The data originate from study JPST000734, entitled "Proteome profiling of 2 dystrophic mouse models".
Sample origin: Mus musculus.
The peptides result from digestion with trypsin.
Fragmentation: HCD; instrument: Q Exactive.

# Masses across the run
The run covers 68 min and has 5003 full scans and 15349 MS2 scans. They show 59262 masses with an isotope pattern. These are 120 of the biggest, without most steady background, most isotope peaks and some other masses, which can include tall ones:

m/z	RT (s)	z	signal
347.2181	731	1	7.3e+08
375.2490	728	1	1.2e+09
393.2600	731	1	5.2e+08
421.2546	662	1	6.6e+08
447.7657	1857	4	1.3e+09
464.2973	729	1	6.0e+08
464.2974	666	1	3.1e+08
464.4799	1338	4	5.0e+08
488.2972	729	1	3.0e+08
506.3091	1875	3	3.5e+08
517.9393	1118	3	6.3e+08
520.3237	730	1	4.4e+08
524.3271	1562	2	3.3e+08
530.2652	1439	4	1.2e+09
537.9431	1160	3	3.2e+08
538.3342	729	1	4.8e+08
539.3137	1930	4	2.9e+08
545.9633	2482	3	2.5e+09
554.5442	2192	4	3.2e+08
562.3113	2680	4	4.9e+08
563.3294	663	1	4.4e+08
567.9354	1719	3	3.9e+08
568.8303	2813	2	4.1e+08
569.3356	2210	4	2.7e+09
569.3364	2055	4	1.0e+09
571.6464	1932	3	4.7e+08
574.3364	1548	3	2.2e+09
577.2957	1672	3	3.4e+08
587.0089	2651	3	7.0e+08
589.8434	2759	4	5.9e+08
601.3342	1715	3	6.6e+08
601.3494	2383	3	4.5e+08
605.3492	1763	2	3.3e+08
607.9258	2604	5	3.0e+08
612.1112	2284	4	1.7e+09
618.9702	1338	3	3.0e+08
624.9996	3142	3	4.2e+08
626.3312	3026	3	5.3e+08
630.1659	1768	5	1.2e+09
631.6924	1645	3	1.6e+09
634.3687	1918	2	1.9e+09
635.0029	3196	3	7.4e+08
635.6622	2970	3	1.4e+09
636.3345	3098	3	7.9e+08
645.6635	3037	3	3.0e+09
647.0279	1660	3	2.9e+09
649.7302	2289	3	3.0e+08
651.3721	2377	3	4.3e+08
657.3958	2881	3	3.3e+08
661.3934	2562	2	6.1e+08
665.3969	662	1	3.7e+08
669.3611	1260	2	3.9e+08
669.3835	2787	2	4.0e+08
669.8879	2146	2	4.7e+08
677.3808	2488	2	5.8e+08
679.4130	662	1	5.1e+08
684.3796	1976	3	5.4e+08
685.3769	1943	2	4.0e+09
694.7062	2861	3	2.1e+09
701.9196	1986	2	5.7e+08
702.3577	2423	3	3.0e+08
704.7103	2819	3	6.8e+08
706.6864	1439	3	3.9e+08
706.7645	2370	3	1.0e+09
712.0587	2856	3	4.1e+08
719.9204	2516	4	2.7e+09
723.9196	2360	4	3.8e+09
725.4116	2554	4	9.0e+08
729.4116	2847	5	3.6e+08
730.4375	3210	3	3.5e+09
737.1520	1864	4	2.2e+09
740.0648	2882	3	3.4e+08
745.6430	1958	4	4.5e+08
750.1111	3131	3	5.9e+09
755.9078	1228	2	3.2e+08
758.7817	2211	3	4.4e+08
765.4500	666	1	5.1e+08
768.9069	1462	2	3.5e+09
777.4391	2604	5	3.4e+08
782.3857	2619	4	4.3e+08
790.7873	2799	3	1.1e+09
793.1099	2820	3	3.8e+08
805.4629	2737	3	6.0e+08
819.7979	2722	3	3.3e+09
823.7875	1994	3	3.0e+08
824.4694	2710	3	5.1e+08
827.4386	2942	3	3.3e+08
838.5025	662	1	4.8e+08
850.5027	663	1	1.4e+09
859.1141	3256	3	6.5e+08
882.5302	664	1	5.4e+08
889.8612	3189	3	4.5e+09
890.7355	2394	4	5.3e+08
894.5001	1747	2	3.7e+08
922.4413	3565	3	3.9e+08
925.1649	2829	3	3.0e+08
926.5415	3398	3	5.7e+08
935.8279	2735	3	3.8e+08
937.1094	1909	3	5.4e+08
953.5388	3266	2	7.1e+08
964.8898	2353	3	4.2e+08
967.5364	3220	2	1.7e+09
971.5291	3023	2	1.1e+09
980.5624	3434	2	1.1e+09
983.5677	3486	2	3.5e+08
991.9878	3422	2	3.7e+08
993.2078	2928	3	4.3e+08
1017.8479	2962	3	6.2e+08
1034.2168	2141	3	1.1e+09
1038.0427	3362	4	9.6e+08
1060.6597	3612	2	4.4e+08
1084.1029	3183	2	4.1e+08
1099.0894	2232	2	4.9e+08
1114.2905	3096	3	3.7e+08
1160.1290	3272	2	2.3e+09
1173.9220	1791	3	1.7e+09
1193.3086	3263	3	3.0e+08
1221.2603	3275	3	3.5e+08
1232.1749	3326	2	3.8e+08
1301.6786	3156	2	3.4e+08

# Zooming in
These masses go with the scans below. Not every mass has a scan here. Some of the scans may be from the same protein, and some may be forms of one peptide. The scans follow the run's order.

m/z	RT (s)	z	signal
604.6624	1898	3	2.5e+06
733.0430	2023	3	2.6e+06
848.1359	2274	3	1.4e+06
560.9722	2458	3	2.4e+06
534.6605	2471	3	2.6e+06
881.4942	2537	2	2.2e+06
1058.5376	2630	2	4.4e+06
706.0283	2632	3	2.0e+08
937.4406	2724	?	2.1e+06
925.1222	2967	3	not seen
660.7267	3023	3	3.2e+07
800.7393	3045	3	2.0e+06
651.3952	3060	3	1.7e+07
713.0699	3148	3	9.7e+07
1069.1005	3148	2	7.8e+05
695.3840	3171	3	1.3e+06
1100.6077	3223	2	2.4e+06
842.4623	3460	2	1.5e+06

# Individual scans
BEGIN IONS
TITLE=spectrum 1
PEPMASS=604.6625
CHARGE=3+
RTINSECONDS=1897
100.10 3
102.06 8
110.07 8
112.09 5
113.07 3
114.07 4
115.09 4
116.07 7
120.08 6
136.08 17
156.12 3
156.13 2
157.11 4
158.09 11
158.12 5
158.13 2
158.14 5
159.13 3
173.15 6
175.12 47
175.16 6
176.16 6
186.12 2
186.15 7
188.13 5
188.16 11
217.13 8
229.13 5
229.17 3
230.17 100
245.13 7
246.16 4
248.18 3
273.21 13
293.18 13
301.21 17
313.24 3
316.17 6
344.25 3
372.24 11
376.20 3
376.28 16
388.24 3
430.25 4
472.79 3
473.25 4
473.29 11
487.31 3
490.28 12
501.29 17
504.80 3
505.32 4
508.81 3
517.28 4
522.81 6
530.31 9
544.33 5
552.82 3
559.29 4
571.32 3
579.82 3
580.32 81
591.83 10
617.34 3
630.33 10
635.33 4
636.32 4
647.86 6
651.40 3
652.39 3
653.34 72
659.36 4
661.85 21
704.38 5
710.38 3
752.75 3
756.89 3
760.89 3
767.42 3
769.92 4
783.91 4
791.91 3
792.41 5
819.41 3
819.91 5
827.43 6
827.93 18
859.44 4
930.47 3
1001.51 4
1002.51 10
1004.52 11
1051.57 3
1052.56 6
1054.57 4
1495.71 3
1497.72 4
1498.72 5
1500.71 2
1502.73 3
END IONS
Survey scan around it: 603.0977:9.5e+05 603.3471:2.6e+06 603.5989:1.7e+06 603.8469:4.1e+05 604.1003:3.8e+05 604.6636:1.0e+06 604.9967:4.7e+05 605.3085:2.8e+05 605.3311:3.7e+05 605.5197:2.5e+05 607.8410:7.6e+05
Peaks accounted for: imm E 102.06; imm R-NH3 112.09; imm F 120.08; imm Y 136.08; y(1)-H2O 157.11; y(1)-NH3 158.09; y(1) 175.12; PF-CO internal 217.13; y(2)-NH3 229.13; whole tag 230.17; PF internal 245.13; y(2) 246.16; a(1) 273.21; b(1) 301.21; PFA internal 316.17; a(2) 344.25; b(2) 372.24; y(3)-NH3 376.20; y(4)-NH3 473.25; a(3) 473.29; y(4) 490.28; b(3) 501.29; b(6)(2+) 522.81; GK(tmt)D internal 530.31; EGK(tmt) internal 544.33; b(7)-H2O(2+) 571.32; b(7)(2+) 580.32; y(8)(2+) 591.83; b(4) 630.33; y(5)-NH3 636.32; y(5) 653.34; EGK(tmt)D internal 659.36; b(8)(2+) 661.85; b(9)(2+) 710.38; b(10)(2+) 783.91
Candidate sequences:
- (tmt)-AAEEGK(tmt)DYPFAR (confidence 99%)
Source protein: DNA methyltransferase 1-associated protein 1 (Dmap1, Q9JI44)

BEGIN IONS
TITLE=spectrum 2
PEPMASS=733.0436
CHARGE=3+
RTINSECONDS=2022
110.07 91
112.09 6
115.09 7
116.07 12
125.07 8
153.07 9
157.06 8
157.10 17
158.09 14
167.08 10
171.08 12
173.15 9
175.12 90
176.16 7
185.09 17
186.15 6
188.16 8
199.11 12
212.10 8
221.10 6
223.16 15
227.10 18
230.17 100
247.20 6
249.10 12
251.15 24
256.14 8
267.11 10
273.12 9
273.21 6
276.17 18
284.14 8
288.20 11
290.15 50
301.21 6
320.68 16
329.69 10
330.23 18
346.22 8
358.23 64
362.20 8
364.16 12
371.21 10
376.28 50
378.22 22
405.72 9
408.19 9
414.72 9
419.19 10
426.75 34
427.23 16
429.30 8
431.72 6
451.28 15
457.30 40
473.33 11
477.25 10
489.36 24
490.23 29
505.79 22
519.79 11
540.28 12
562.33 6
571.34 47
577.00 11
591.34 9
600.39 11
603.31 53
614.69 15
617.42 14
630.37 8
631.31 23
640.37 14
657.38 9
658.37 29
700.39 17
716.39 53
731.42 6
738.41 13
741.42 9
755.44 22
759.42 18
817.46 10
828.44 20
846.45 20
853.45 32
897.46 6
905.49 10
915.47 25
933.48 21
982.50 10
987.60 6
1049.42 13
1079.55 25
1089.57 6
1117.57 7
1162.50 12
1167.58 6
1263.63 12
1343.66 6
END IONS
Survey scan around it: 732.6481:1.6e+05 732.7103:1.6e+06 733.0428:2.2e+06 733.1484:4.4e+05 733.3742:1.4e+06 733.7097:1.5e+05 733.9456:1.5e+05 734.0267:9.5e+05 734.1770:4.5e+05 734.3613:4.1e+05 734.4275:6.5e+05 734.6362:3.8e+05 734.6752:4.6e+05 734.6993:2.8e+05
Peaks accounted for: imm H 110.07; imm R-NH3 112.09; SP-CO internal 157.10; y(1)-NH3 158.09; SP-H2O internal 167.08; y(1) 175.12; SP internal 185.09; PE-CO internal 199.11; HL-CO internal 223.16; PE internal 227.10; whole tag 230.17; EH-H2O internal 249.10; HL internal 251.15; EH internal 267.11; y(2)-NH3 273.12; y(2) 290.15; a(1) 330.23; b(1) 358.23; PEH internal 364.16; y(3) 419.19; y(7)(2+) 427.23; a(2) 429.30; b(2) 457.30; PEHL internal 477.25; y(4) 490.23; y(9)(2+) 540.28; b(3) 571.34; y(5) 603.31; a(4) 630.37; b(4)-H2O 640.37; b(4) 658.37; y(6) 716.39; a(5) 731.42; b(5)-H2O 741.42; b(5) 759.42; b(6)-H2O 828.44; b(6) 846.45; y(7) 853.45; a(7) 905.49; b(7)-H2O 915.47; b(7) 933.48; y(8) 982.50; y(9) 1079.55; a(9) 1089.57; b(9) 1117.57; y(11) 1263.63; b(11) 1343.66
Candidate sequences:
- (tmt)-QVNSTSSPSPEHLLAEDR via the M+1 peak (confidence 99%)
Source protein: Uracil phosphoribosyltransferase homolog (Uprt, B1AVZ0)

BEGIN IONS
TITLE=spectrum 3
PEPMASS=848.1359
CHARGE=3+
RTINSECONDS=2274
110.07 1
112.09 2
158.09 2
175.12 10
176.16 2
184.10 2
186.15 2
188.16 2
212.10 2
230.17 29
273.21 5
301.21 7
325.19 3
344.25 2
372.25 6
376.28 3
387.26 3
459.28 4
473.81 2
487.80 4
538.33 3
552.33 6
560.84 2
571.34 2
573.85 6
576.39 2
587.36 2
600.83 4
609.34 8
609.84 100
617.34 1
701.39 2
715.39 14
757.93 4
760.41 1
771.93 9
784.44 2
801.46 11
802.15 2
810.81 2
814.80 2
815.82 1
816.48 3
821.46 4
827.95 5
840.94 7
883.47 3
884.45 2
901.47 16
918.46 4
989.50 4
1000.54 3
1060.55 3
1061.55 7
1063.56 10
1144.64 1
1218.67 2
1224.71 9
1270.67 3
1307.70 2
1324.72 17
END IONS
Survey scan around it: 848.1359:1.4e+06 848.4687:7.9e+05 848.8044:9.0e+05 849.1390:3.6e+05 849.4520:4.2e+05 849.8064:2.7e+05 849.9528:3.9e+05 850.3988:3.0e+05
Peaks accounted for: imm R-NH3 112.09; y(1)-NH3 158.09; y(1) 175.12; PN internal 212.10; whole tag 230.17; a(1) 273.21; b(1) 301.21; PNL internal 325.19; a(2) 344.25; b(2) 372.25; b(3) 459.28; b(6)(2+) 487.80; b(7)(2+) 552.33; b(8)-H2O(2+) 600.83; b(8)(2+) 609.84; b(5) 617.34; b(10)(2+) 715.39; b(11)(2+) 771.93; b(12)(2+) 821.46; y(7)-H2O 883.47; y(7)-NH3 884.45; y(7) 901.47; y(8) 1000.54; b(8) 1218.67; y(11)-NH3 1307.70; y(11) 1324.72
Candidate sequences:
- (tmt)-AASGTK(tmt)EDPNLVPSISNK(succ)R (confidence 90%)
Source protein: Cytochrome c oxidase subunit 5B, mitochondrial (Cox5b, P19536)

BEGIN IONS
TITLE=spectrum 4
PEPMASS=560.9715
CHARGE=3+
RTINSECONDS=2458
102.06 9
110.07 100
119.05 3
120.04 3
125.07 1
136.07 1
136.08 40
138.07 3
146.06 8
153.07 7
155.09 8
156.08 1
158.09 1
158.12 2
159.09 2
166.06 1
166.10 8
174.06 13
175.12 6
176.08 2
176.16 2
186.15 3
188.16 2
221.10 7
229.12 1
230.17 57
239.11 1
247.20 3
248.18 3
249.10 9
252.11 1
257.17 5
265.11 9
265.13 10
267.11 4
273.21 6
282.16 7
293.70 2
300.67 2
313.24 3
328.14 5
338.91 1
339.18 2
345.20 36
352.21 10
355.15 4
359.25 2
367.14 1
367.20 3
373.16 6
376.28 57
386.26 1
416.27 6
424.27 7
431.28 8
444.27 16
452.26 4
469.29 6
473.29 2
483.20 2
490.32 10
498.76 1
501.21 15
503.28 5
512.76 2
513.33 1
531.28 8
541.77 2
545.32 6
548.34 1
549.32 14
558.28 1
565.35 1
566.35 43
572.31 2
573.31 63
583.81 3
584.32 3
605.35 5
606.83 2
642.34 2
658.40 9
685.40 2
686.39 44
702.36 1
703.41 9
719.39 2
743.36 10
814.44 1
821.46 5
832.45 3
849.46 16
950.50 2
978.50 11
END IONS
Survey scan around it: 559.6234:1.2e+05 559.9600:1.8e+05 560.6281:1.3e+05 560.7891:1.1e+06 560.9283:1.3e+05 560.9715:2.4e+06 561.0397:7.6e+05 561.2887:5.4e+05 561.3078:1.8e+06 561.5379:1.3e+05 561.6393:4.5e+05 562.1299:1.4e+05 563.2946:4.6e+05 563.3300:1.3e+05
Peaks accounted for: imm E 102.06; imm H 110.07; imm Y 136.08; imm W 159.09; VE internal 229.12; whole tag 230.17; EH-CO internal 239.11; EH-H2O internal 249.10; EH internal 267.11; HW(kyn) internal 328.14; b(1) 345.20; y(3)(2+) 352.21; y(1)-NH3 359.25; y(1) 376.28; a(2) 416.27; b(2) 444.27; a(3) 545.32; y(2)-H2O 548.34; y(2)-NH3 549.32; b(7)(2+) 558.28; y(2) 566.35; b(3) 573.31; a(4) 658.40; y(3)-H2O 685.40; b(4) 686.39; y(3) 703.41; y(4)-H2O 814.44; a(5) 821.46; y(4) 832.45; b(5) 849.46; a(6) 950.50; b(6) 978.50
Candidate sequences:
- (tmt)-DVELYEHW(kyn)K(tmt) (confidence 90%)
Source protein: ATP-binding cassette sub-family C member 9 (Abcc9, P70170)

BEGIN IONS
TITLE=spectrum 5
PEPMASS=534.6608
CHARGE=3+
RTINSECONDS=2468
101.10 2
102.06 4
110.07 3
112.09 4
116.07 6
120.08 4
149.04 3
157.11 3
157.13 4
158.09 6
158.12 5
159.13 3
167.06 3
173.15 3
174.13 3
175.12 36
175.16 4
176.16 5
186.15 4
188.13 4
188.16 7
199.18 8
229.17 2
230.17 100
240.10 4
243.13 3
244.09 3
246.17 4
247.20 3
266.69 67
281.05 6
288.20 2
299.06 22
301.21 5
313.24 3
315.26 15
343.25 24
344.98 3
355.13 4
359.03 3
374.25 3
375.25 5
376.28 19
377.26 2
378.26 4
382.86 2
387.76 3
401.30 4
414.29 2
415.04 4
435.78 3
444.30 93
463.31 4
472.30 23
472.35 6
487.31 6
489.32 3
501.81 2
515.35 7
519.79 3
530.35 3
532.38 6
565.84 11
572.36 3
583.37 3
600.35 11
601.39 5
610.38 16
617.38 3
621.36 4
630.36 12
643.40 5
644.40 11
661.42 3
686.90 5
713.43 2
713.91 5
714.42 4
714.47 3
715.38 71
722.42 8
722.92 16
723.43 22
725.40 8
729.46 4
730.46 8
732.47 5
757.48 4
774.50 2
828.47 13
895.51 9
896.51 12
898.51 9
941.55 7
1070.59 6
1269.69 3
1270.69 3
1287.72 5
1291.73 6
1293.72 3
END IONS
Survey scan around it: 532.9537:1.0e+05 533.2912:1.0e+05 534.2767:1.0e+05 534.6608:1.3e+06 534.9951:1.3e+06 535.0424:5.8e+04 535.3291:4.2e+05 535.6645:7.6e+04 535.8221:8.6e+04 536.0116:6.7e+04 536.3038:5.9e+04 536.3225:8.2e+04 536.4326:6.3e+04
Peaks accounted for: imm E 102.06; imm R-NH3 112.09; y(1)-H2O 157.11; y(1)-NH3 158.09; y(1) 175.12; whole tag 230.17; LE internal 243.13; QD internal 244.09; y(2)(2+) 266.69; a(1) 315.26; b(1) 343.25; y(4)(2+) 387.76; y(5)-NH3(2+) 435.78; y(5)(2+) 444.30; b(2) 472.30; EK(tmt) internal 487.31; y(6)(2+) 501.81; y(2)-NH3 515.35; y(2) 532.38; y(7)(2+) 565.84; a(3) 572.36; b(3) 600.35; y(8)-H2O(2+) 621.36; y(8)(2+) 630.36; y(3)-NH3 644.40; y(3) 661.42; b(8)(2+) 714.42; b(4) 715.38; y(4)-NH3 757.48; y(4) 774.50; b(5) 828.47; b(6) 941.55; b(7) 1070.59
Candidate sequences:
- (tmt)-IEQDLLEK(tmt)R (confidence 99%)
Source protein: Nexilin (Nexn, Q7TPW1)

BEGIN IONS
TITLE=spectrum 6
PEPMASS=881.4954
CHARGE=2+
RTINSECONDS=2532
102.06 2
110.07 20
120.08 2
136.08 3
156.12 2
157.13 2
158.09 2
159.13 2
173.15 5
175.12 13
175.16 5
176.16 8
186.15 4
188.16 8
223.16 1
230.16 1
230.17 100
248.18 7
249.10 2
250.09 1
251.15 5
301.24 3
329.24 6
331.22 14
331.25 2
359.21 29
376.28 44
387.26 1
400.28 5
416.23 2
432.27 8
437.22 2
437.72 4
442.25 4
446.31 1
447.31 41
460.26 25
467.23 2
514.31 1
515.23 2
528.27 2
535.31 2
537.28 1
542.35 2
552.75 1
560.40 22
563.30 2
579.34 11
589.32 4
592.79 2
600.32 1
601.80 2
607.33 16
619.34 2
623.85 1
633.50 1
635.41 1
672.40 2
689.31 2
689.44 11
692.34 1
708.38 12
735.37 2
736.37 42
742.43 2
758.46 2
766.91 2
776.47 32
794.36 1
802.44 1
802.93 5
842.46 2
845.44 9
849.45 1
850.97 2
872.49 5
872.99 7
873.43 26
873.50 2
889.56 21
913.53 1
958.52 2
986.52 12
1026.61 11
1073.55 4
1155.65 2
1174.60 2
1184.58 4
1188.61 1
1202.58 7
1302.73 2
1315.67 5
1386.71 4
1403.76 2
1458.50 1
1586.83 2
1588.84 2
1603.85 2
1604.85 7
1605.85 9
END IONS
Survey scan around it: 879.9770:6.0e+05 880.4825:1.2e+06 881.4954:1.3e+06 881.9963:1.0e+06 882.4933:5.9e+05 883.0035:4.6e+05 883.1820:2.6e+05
Peaks accounted for: imm E 102.06; imm H 110.07; imm F 120.08; HL-CO internal 223.16; whole tag 230.17; HL internal 251.15; a(1) 331.22; b(1) 359.21; y(1) 376.28; a(2) 432.27; b(5)(2+) 437.22; b(2)-H2O 442.25; y(2) 447.31; b(2) 460.26; EHLS internal 467.23; TFEH internal 515.23; b(7)-H2O(2+) 528.27; b(7)(2+) 537.28; y(3) 560.40; a(3) 579.34; b(3)-H2O 589.32; b(8)-H2O(2+) 592.79; b(8)(2+) 601.80; b(3) 607.33; y(4) 689.44; a(4) 708.38; b(4) 736.37; y(5)-H2O 758.46; y(5) 776.47; a(5) 845.44; prec-H2O(2+) 872.49; prec-H2O(2+) 13C 872.99; b(5) 873.43; y(6) 889.56; a(6) 958.52; b(6) 986.52; y(7) 1026.61; b(7) 1073.55; y(8) 1155.65; a(8) 1174.60; b(8)-H2O 1184.58; b(8) 1202.58; y(9) 1302.73; b(9) 1315.67; b(10) 1386.71
Candidate sequences:
- (tmt)-ETFEHLSEIAK(tmt) (confidence 99%)
Source protein: D-aspartate oxidase (Ddo, Q922Z0)

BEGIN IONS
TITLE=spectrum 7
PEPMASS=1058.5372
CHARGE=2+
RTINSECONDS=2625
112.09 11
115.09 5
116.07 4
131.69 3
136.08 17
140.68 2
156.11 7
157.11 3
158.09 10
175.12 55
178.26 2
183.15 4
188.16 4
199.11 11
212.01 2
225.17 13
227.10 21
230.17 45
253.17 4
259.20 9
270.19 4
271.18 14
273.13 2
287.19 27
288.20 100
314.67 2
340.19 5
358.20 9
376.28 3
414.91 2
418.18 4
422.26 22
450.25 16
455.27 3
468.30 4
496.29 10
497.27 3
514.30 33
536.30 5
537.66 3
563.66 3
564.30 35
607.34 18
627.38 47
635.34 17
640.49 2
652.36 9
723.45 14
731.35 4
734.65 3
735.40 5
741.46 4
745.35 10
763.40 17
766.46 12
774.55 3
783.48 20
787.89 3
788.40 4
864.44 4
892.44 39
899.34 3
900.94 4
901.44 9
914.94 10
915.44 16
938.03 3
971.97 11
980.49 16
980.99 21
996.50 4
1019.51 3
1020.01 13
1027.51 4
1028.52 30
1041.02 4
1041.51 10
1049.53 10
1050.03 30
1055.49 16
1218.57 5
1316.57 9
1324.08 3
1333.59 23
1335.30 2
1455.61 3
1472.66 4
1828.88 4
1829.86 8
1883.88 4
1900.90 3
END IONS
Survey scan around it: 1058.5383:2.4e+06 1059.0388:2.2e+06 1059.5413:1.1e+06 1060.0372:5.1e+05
Peaks accounted for: imm R-NH3 112.09; imm Y 136.08; y(1)-H2O 157.11; y(1)-NH3 158.09; y(1) 175.12; PE-CO internal 199.11; PE internal 227.10; whole tag 230.17; a(1) 259.20; y(2)-H2O 270.19; y(2)-NH3 271.18; b(1) 287.19; y(2) 288.20; IPE internal 340.19; a(2) 422.26; b(2) 450.25; y(4)-H2O 496.29; y(4)-NH3 497.27; y(4) 514.30; a(3) 536.30; b(3) 564.30; a(4) 607.34; y(5) 627.38; b(4) 635.34; a(5) 735.40; b(10)(2+) 745.35; b(5) 763.40; y(6)-NH3 766.46; y(6) 783.48; a(6) 864.44; b(6) 892.44; b(13)(2+) 914.94; y(14)(2+) 915.44; a(7) 1027.51; prec-H2O(2+) 1049.53; prec-NH3(2+) 1050.03; b(7) 1055.49; b(8) 1218.57; b(9)-NH3 1316.57; b(9) 1333.59; b(10)-NH3 1472.66; b(13) 1828.88
Candidate sequences:
- (tmt)-GYNAQEYYDRIPELR (confidence 99%)
Source protein: Glycogen phosphorylase, muscle form (Pygm, Q9WUB3)

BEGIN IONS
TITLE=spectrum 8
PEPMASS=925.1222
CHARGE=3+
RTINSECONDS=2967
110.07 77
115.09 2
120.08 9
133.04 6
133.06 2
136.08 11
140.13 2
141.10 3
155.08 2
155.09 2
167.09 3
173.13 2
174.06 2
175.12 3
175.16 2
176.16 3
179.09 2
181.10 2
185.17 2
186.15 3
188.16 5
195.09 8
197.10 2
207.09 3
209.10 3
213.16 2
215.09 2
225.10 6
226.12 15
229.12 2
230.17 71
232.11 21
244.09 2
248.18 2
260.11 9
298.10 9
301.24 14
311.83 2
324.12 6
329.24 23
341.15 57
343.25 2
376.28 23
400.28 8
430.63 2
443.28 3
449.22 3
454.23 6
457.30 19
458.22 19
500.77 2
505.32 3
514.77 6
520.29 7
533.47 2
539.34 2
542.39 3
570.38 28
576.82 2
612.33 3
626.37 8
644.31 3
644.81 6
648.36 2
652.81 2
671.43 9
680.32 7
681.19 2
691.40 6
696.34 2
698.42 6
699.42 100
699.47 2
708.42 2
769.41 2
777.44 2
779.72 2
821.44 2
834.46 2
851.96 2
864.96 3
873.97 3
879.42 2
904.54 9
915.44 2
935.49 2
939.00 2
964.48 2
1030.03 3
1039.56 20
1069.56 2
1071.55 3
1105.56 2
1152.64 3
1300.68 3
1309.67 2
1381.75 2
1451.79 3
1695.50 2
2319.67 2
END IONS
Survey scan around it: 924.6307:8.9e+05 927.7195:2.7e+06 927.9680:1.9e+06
Peaks accounted for: imm H 110.07; imm F 120.08; imm C(cam) 133.04; y(1) 133.06; imm Y 136.08; HG-CO internal 167.09; LV-CO internal 185.17; HG internal 195.09; SH-CO internal 197.10; SH-H2O internal 207.09; AH internal 209.10; LV internal 213.16; SH internal 225.10; PQ internal 226.12; DL internal 229.12; whole tag 230.17; C(cam)V-CO internal 232.11; QD internal 244.09; C(cam)V internal 260.11; HC(cam) internal 298.10; a(1) 301.24; b(1) 329.24; PQD internal 341.15; b(2) 400.28; PQDL internal 454.23; b(3) 457.30; a(4) 542.39; b(4) 570.38; a(5) 671.43; b(5) 699.42; b(15)-H2O(2+) 864.96; b(15)(2+) 873.97; b(16)-NH3(2+) 939.00; b(8) 1039.56; b(9) 1152.64; b(12) 1451.79
Candidate sequences:
- (tmt)-VAGLEPQDLVEAHGTFYTSHC(cam)VN (confidence 90%)
Source protein: NAD-dependent protein deacetylase sirtuin-2 (Sirt2, Q8VDQ8)

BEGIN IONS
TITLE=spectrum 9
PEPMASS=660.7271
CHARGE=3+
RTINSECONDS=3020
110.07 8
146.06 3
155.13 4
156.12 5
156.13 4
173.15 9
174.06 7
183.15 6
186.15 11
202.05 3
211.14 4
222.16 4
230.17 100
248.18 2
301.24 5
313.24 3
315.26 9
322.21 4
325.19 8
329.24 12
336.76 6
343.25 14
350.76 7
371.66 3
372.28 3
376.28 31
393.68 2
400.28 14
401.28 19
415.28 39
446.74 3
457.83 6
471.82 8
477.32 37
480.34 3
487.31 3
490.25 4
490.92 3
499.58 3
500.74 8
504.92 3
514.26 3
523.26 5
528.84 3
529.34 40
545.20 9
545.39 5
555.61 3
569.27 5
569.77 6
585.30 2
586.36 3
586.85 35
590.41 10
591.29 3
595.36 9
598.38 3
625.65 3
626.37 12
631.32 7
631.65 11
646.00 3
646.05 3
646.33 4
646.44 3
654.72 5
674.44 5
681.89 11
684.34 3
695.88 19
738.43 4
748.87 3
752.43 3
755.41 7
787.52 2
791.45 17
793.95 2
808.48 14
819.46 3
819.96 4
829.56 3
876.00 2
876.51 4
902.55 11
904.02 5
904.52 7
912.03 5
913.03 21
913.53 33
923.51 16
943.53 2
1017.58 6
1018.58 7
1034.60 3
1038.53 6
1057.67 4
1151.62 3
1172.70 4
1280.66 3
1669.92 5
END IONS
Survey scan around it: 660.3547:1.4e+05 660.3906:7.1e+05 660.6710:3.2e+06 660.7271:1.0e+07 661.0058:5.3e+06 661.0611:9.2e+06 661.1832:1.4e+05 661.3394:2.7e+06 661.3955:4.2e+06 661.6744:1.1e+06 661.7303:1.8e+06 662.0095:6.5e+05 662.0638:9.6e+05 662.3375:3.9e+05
Peaks accounted for: whole tag 230.17; a(1) 315.26; b(1) 343.25; b(2)(2+) 350.76; y(1) 376.28; b(3)(2+) 415.28; b(4)(2+) 471.82; y(2) 477.32; b(5)(2+) 529.34; b(6)(2+) 586.85; y(3) 590.41; prec-H2O(3+) 654.72; b(7)(2+) 695.88; b(8)(2+) 752.43; y(4)-NH3 791.45; b(9)-H2O(2+) 793.95; y(4) 808.48; y(9)(2+) 819.46; y(9)(2+) 13C 819.96; b(3) 829.56; y(5) 923.51; y(6) 1038.53; b(5) 1057.67; y(7) 1151.62; b(6) 1172.70; y(8) 1280.66
Candidate sequences:
- (tmt)-LK(tmt)ELDDW(diox)LTK(tmt) (confidence 90%)
Source protein: Dystrophin (Dmd, P11531)

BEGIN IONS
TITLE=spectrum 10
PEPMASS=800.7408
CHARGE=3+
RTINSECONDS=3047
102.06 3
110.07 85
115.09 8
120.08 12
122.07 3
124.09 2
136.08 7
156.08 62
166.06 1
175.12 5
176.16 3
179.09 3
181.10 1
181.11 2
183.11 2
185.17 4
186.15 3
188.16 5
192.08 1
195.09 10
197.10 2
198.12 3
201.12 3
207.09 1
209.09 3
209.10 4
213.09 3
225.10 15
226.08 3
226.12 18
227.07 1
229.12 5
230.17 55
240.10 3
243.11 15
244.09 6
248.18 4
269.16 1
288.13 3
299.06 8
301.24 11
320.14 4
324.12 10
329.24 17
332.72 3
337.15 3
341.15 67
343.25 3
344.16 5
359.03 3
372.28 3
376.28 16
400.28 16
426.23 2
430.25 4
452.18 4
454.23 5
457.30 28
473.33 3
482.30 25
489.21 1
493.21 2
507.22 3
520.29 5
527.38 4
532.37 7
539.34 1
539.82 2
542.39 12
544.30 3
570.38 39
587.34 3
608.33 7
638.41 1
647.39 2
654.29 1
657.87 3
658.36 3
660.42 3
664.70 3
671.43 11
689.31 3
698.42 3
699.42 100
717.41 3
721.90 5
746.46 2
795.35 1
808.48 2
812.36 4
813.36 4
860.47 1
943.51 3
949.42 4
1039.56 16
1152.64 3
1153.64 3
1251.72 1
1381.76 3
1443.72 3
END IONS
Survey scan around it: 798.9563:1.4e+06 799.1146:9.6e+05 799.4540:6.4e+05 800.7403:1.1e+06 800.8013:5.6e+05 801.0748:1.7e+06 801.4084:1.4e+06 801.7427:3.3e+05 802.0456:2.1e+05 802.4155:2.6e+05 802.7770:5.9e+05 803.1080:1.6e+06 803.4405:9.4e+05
Against scan 8, this peptide measures about 373.14 Da lighter. The peaks in common include scan 8's b(1), b(2), b(3), b(4), b(5), b(8) and b(9).
Peaks accounted for: imm E 102.06; imm H 110.07; imm F 120.08; imm Y 136.08; y(1) 156.08; AH-CO internal 181.11; HG internal 195.09; PQ-CO internal 198.12; DL-CO internal 201.12; AH internal 209.10; y(2)-H2O 225.10; PQ internal 226.12; DL internal 229.12; whole tag 230.17; y(2) 243.11; QD internal 244.09; a(1) 301.24; b(1) 329.24; PQD internal 341.15; y(3) 344.16; a(2) 372.28; b(2) 400.28; PQDL internal 454.23; b(3) 457.30; y(4)-H2O 489.21; y(4) 507.22; a(4) 542.39; b(4) 570.38; y(5) 654.29; a(5) 671.43; b(5) 699.42; y(7) 812.36; y(7) 13C 813.36; y(8) 949.42; b(8) 1039.56; b(9) 1152.64; b(9) 13C 1153.64; b(10) 1251.72
Candidate sequences:
- (tmt)-VAGLEPQDLVEAHGTFYTSH (confidence 99%)
Source protein: NAD-dependent protein deacetylase sirtuin-2 (Sirt2, Q8VDQ8)

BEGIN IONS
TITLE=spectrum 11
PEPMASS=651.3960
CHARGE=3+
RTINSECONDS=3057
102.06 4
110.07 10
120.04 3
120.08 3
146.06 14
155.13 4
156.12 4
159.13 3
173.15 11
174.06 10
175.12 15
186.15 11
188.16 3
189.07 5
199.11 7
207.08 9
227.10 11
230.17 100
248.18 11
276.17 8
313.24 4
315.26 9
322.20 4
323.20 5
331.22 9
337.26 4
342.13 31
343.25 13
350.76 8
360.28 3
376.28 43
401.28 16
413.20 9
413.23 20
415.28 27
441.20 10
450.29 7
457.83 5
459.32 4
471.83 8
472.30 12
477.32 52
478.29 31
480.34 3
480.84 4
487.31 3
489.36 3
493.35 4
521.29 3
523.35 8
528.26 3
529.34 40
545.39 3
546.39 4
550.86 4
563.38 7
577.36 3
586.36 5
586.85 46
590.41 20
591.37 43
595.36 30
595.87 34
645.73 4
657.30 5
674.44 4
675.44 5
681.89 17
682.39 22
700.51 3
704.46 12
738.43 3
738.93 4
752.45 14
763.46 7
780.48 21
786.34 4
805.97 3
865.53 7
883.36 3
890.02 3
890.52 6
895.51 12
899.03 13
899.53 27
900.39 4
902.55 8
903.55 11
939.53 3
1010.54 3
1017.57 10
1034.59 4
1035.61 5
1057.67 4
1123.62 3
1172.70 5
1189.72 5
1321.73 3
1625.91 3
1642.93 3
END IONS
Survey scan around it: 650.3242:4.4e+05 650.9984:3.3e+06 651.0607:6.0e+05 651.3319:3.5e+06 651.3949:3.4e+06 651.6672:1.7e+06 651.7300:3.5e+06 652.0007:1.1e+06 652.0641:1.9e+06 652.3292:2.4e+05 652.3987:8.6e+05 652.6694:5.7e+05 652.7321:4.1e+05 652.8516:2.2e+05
Compared with scan 9, this peptide measures about 27.99 Da lighter. The peaks in common include that scan's b(4)(2+), b(5), b(5)(2+), b(6), b(6)(2+), y(1), y(2) and y(3). Moved by the same mass, divided by the ion's charge: scan 9's b(7)(2+) to 681.89, b(8)(2+) to 738.43, y(4) to 780.48, y(5) to 895.51, y(6) to 1010.54.
Peaks accounted for: imm E 102.06; whole tag 230.17; a(1) 315.26; b(1) 343.25; b(2)(2+) 350.76; y(1) 376.28; b(3)(2+) 415.28; y(2)-H2O 459.32; b(4)(2+) 471.83; y(2) 477.32; b(5)(2+) 529.34; b(6)(2+) 586.85; y(3) 590.41; b(7)(2+) 681.89; b(7)(2+) 13C 682.39; b(2) 700.51; b(8)(2+) 738.43; b(8)(2+) 13C 738.93; y(4)-NH3 763.46; y(4) 780.48; y(5) 895.51; y(6) 1010.54; b(5) 1057.67; y(7) 1123.62; b(6) 1172.70
Candidate sequences:
- (tmt)-LK(tmt)ELDDW(kyn)LTK(tmt) (confidence 90%)
Source protein: Dystrophin (Dmd, P11531)

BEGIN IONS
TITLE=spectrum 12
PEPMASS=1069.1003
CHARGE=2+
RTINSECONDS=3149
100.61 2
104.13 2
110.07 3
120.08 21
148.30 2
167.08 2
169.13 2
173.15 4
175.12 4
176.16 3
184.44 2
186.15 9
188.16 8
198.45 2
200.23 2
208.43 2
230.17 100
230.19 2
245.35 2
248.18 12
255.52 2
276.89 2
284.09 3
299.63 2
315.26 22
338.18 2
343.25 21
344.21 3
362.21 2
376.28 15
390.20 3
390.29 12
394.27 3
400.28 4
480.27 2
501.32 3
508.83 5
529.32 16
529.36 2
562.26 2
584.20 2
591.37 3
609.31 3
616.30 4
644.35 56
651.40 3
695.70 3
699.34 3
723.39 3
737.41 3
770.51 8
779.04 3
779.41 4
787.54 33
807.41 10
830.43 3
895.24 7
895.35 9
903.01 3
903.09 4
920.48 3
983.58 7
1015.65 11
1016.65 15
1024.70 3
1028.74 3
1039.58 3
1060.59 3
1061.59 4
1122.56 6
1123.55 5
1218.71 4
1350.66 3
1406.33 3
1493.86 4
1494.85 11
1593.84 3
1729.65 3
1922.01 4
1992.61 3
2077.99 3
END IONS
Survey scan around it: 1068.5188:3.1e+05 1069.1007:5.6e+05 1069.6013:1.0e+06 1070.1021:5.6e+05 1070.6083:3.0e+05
Peaks accounted for: whole tag 230.17; a(1) 315.26; b(1) 343.25; y(1) 376.28; b(2) 400.28; a(3) 501.32; b(3) 529.32; y(2)-NH3 529.36; b(4) 644.35; y(4)-NH3 770.51; a(5) 779.41; y(4) 787.54; b(5) 807.41; b(6) 920.48; y(6) 1015.65; prec-NH3(2+) 1060.59; b(8) 1122.56; b(10) 1350.66; y(10) 1493.86
Candidate sequences:
- (tmt)-IGEDYISDLDQLR(me)K(tmt) (confidence 90%)
Source protein: Glycogen phosphorylase, muscle form (Pygm, Q9WUB3)

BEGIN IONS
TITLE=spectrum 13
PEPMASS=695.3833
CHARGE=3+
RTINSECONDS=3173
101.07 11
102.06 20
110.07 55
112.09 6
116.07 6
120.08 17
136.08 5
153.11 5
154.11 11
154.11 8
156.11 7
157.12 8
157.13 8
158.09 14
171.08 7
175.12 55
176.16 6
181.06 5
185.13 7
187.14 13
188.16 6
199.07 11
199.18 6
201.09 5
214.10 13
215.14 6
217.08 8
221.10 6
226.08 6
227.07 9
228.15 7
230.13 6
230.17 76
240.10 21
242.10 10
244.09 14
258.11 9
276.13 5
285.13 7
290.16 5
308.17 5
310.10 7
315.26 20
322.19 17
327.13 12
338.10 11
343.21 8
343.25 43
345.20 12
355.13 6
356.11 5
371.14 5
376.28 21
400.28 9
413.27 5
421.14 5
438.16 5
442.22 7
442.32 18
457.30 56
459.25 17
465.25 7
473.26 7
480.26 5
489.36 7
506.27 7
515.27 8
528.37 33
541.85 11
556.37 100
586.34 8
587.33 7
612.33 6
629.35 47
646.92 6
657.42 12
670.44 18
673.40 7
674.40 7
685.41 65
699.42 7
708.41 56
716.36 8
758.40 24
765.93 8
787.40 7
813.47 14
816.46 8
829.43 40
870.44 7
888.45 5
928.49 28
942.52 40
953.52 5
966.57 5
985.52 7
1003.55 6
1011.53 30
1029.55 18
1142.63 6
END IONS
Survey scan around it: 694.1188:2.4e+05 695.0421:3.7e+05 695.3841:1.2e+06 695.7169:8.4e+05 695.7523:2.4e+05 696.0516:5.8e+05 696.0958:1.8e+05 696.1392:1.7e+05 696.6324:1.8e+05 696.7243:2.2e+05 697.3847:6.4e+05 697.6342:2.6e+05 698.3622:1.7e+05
Peaks accounted for: imm Q 101.07; imm E 102.06; imm H 110.07; imm R-NH3 112.09; imm F 120.08; LA-CO internal 157.13; y(1)-NH3 158.09; y(1) 175.12; LA internal 185.13; TI-CO internal 187.14; DT-H2O internal 199.07; AE internal 201.09; TI internal 215.14; DT internal 217.08; y(3)(2+) 230.13; whole tag 230.17; QD internal 244.09; Q(deam)Q internal 258.11; HF internal 285.13; GLH internal 308.17; a(1) 315.26; y(2) 322.19; b(1) 343.25; b(2) 400.28; y(3)-NH3 442.22; b(3) 457.30; y(3) 459.25; a(4) 528.37; b(4) 556.37; y(5)-NH3 612.33; y(5) 629.35; a(5) 657.42; b(5) 685.41; y(6) 758.40; b(6) 813.47; y(7) 829.43; b(7) 928.49; y(8) 942.52; b(8)-H2O 1011.53; b(8) 1029.55; b(9) 1142.63
Candidate sequences:
- (tmt)-IGGVQ(deam)QDTILAEGLHFR (confidence 98%)
Source protein: Prohibitin-2 (Phb2, O35129)

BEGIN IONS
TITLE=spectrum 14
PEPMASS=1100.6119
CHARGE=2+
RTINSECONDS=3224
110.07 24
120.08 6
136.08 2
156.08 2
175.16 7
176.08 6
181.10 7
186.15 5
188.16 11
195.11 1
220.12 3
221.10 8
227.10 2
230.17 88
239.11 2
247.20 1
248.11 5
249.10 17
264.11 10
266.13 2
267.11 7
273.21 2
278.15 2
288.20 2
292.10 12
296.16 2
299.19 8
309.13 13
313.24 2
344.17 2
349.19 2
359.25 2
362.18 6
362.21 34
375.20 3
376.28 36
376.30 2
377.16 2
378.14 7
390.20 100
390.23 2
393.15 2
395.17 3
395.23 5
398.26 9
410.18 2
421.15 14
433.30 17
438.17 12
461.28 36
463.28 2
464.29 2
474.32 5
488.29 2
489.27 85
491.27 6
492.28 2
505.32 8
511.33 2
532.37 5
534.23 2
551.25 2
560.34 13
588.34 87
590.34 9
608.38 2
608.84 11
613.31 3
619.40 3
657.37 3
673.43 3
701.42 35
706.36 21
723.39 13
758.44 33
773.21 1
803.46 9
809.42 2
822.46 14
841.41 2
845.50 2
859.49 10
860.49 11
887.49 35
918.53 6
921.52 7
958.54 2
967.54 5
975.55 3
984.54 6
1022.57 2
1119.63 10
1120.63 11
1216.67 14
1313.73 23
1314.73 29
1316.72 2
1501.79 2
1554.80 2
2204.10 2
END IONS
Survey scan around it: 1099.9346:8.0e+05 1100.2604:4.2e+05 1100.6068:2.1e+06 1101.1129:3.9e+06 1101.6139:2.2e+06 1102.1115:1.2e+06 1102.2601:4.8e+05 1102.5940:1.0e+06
Peaks accounted for: PP internal 195.11; EP internal 227.10; whole tag 230.17; PPT-H2O internal 278.15; PPT internal 296.16; y(1)-NH3 359.25; a(1) 362.21; y(1) 376.28; b(1) 390.20; PPTV internal 395.23; a(2) 461.28; b(2) 489.27; PPPTV internal 492.28; y(2) 505.32; a(3) 560.34; b(3) 588.34; y(8)(2+) 608.84; y(9)(2+) 657.37; a(4) 673.43; b(4) 701.42; y(3)-NH3 706.36; y(3) 723.39; b(5) 758.44; y(4) 822.46; a(6) 859.49; b(6) 887.49; y(5) 921.52; b(7) 984.54; y(6) 1022.57; y(7) 1119.63; y(7) 13C 1120.63; y(8) 1216.67; y(9) 1313.73; y(9) 13C 1314.73
Candidate sequences:
- (tmt)-C(cam)VVLGEPPPTVVW(diox)EK(tmt) (confidence 90%)
Source protein: Obscurin-like protein 1 (Obsl1, D3YYU8)

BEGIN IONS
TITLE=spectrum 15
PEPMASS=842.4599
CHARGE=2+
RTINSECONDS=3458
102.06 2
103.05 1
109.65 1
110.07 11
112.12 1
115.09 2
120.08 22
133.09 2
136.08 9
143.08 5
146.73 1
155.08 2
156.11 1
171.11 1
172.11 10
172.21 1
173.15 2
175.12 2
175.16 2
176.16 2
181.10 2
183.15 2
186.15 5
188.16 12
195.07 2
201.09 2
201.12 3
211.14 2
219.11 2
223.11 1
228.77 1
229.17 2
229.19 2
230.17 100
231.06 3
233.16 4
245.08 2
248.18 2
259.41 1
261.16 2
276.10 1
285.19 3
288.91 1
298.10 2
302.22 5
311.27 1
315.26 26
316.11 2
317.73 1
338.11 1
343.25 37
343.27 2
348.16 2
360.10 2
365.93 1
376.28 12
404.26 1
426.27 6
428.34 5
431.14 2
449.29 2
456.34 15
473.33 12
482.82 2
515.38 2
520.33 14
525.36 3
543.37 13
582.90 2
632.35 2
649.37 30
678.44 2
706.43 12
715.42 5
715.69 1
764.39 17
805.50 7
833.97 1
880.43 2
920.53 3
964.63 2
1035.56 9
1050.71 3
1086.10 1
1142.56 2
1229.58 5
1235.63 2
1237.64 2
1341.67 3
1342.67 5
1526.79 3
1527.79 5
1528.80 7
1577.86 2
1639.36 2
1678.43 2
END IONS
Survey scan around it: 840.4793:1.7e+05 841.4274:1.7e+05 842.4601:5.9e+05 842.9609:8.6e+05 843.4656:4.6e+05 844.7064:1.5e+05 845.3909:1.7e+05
Peaks accounted for: imm E 102.06; imm F 120.08; imm Y 136.08; y(1)-NH3 172.11; EA internal 201.09; LS internal 201.12; AF internal 219.11; whole tag 230.17; DD internal 231.06; FI-CO internal 233.16; DE internal 245.08; FI internal 261.16; y(2)-NH3 285.19; DEA-H2O internal 298.10; y(2) 302.22; a(1) 315.26; DEA internal 316.11; b(1) 343.25; EAF internal 348.16; DDE internal 360.10; a(2) 428.34; DDEA internal 431.14; y(3) 449.29; b(2) 456.34; a(3) 515.38; y(4) 520.33; b(3)-H2O 525.36; b(3) 543.37; y(5) 649.37; a(4) 678.44; b(4) 706.43; y(6) 764.39; b(5) 805.50; b(6) 920.53; b(7) 1035.56; b(9) 1235.63; y(11) 1341.67
Candidate sequences:
- (tmt)-LLSYVDDEAFIR(me) (confidence 90%)
Source protein: Glycogen phosphorylase, muscle form (Pygm, Q9WUB3)

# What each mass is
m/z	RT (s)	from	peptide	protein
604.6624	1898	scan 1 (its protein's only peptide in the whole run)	(tmt)-AAEEGK(tmt)DYPFAR	Dmap1 (rests on one peptide)
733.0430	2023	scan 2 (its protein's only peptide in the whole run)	(tmt)-QVNSTSSPSPEHLLAEDR via the M+1 peak	Uprt (rests on one peptide)
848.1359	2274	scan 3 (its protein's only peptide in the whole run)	(tmt)-AASGTK(tmt)EDPNLVPSISNK(succ)R	Cox5b (rests on one peptide)
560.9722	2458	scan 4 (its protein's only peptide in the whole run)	(tmt)-DVELYEHW(kyn)K(tmt)	Abcc9 (rests on one peptide)
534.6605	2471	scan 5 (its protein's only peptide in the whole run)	(tmt)-IEQDLLEK(tmt)R	Nexn (rests on one peptide)
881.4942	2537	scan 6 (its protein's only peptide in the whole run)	(tmt)-ETFEHLSEIAK(tmt)	Ddo (rests on one peptide)
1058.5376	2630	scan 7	(tmt)-GYNAQEYYDRIPELR	Pygm
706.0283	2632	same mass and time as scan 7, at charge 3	(tmt)-GYNAQEYYDRIPELR	Pygm
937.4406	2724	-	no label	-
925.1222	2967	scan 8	(tmt)-VAGLEPQDLVEAHGTFYTSHC(cam)VN	Sirt2
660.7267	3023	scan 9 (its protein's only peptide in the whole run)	(tmt)-LK(tmt)ELDDW(diox)LTK(tmt)	Dmd (rests on one peptide)
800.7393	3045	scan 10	(tmt)-VAGLEPQDLVEAHGTFYTSH	Sirt2
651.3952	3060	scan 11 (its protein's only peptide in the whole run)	(tmt)-LK(tmt)ELDDW(kyn)LTK(tmt)	Dmd (rests on one peptide)
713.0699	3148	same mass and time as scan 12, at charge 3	(tmt)-IGEDYISDLDQLR(me)K(tmt)	Pygm
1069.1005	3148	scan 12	(tmt)-IGEDYISDLDQLR(me)K(tmt)	Pygm
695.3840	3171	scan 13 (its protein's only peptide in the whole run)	(tmt)-IGGVQ(deam)QDTILAEGLHFR	Phb2 (rests on one peptide)
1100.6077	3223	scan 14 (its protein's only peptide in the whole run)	(tmt)-C(cam)VVLGEPPPTVVW(diox)EK(tmt)	Obsl1 (rests on one peptide)
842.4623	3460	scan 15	(tmt)-LLSYVDDEAFIR(me)	Pygm

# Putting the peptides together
- Scans 7, 12 and 15: 3 peptides of Glycogen phosphorylase, muscle form (Pygm, Q9WUB3). These scans cover residues 508-533 and 726-740 of its 842 residues.
- Scans 8 and 10: 2 peptides of NAD-dependent protein deacetylase sirtuin-2 (Sirt2, Q8VDQ8). These scans cover residues 175-197 of its 389 residues.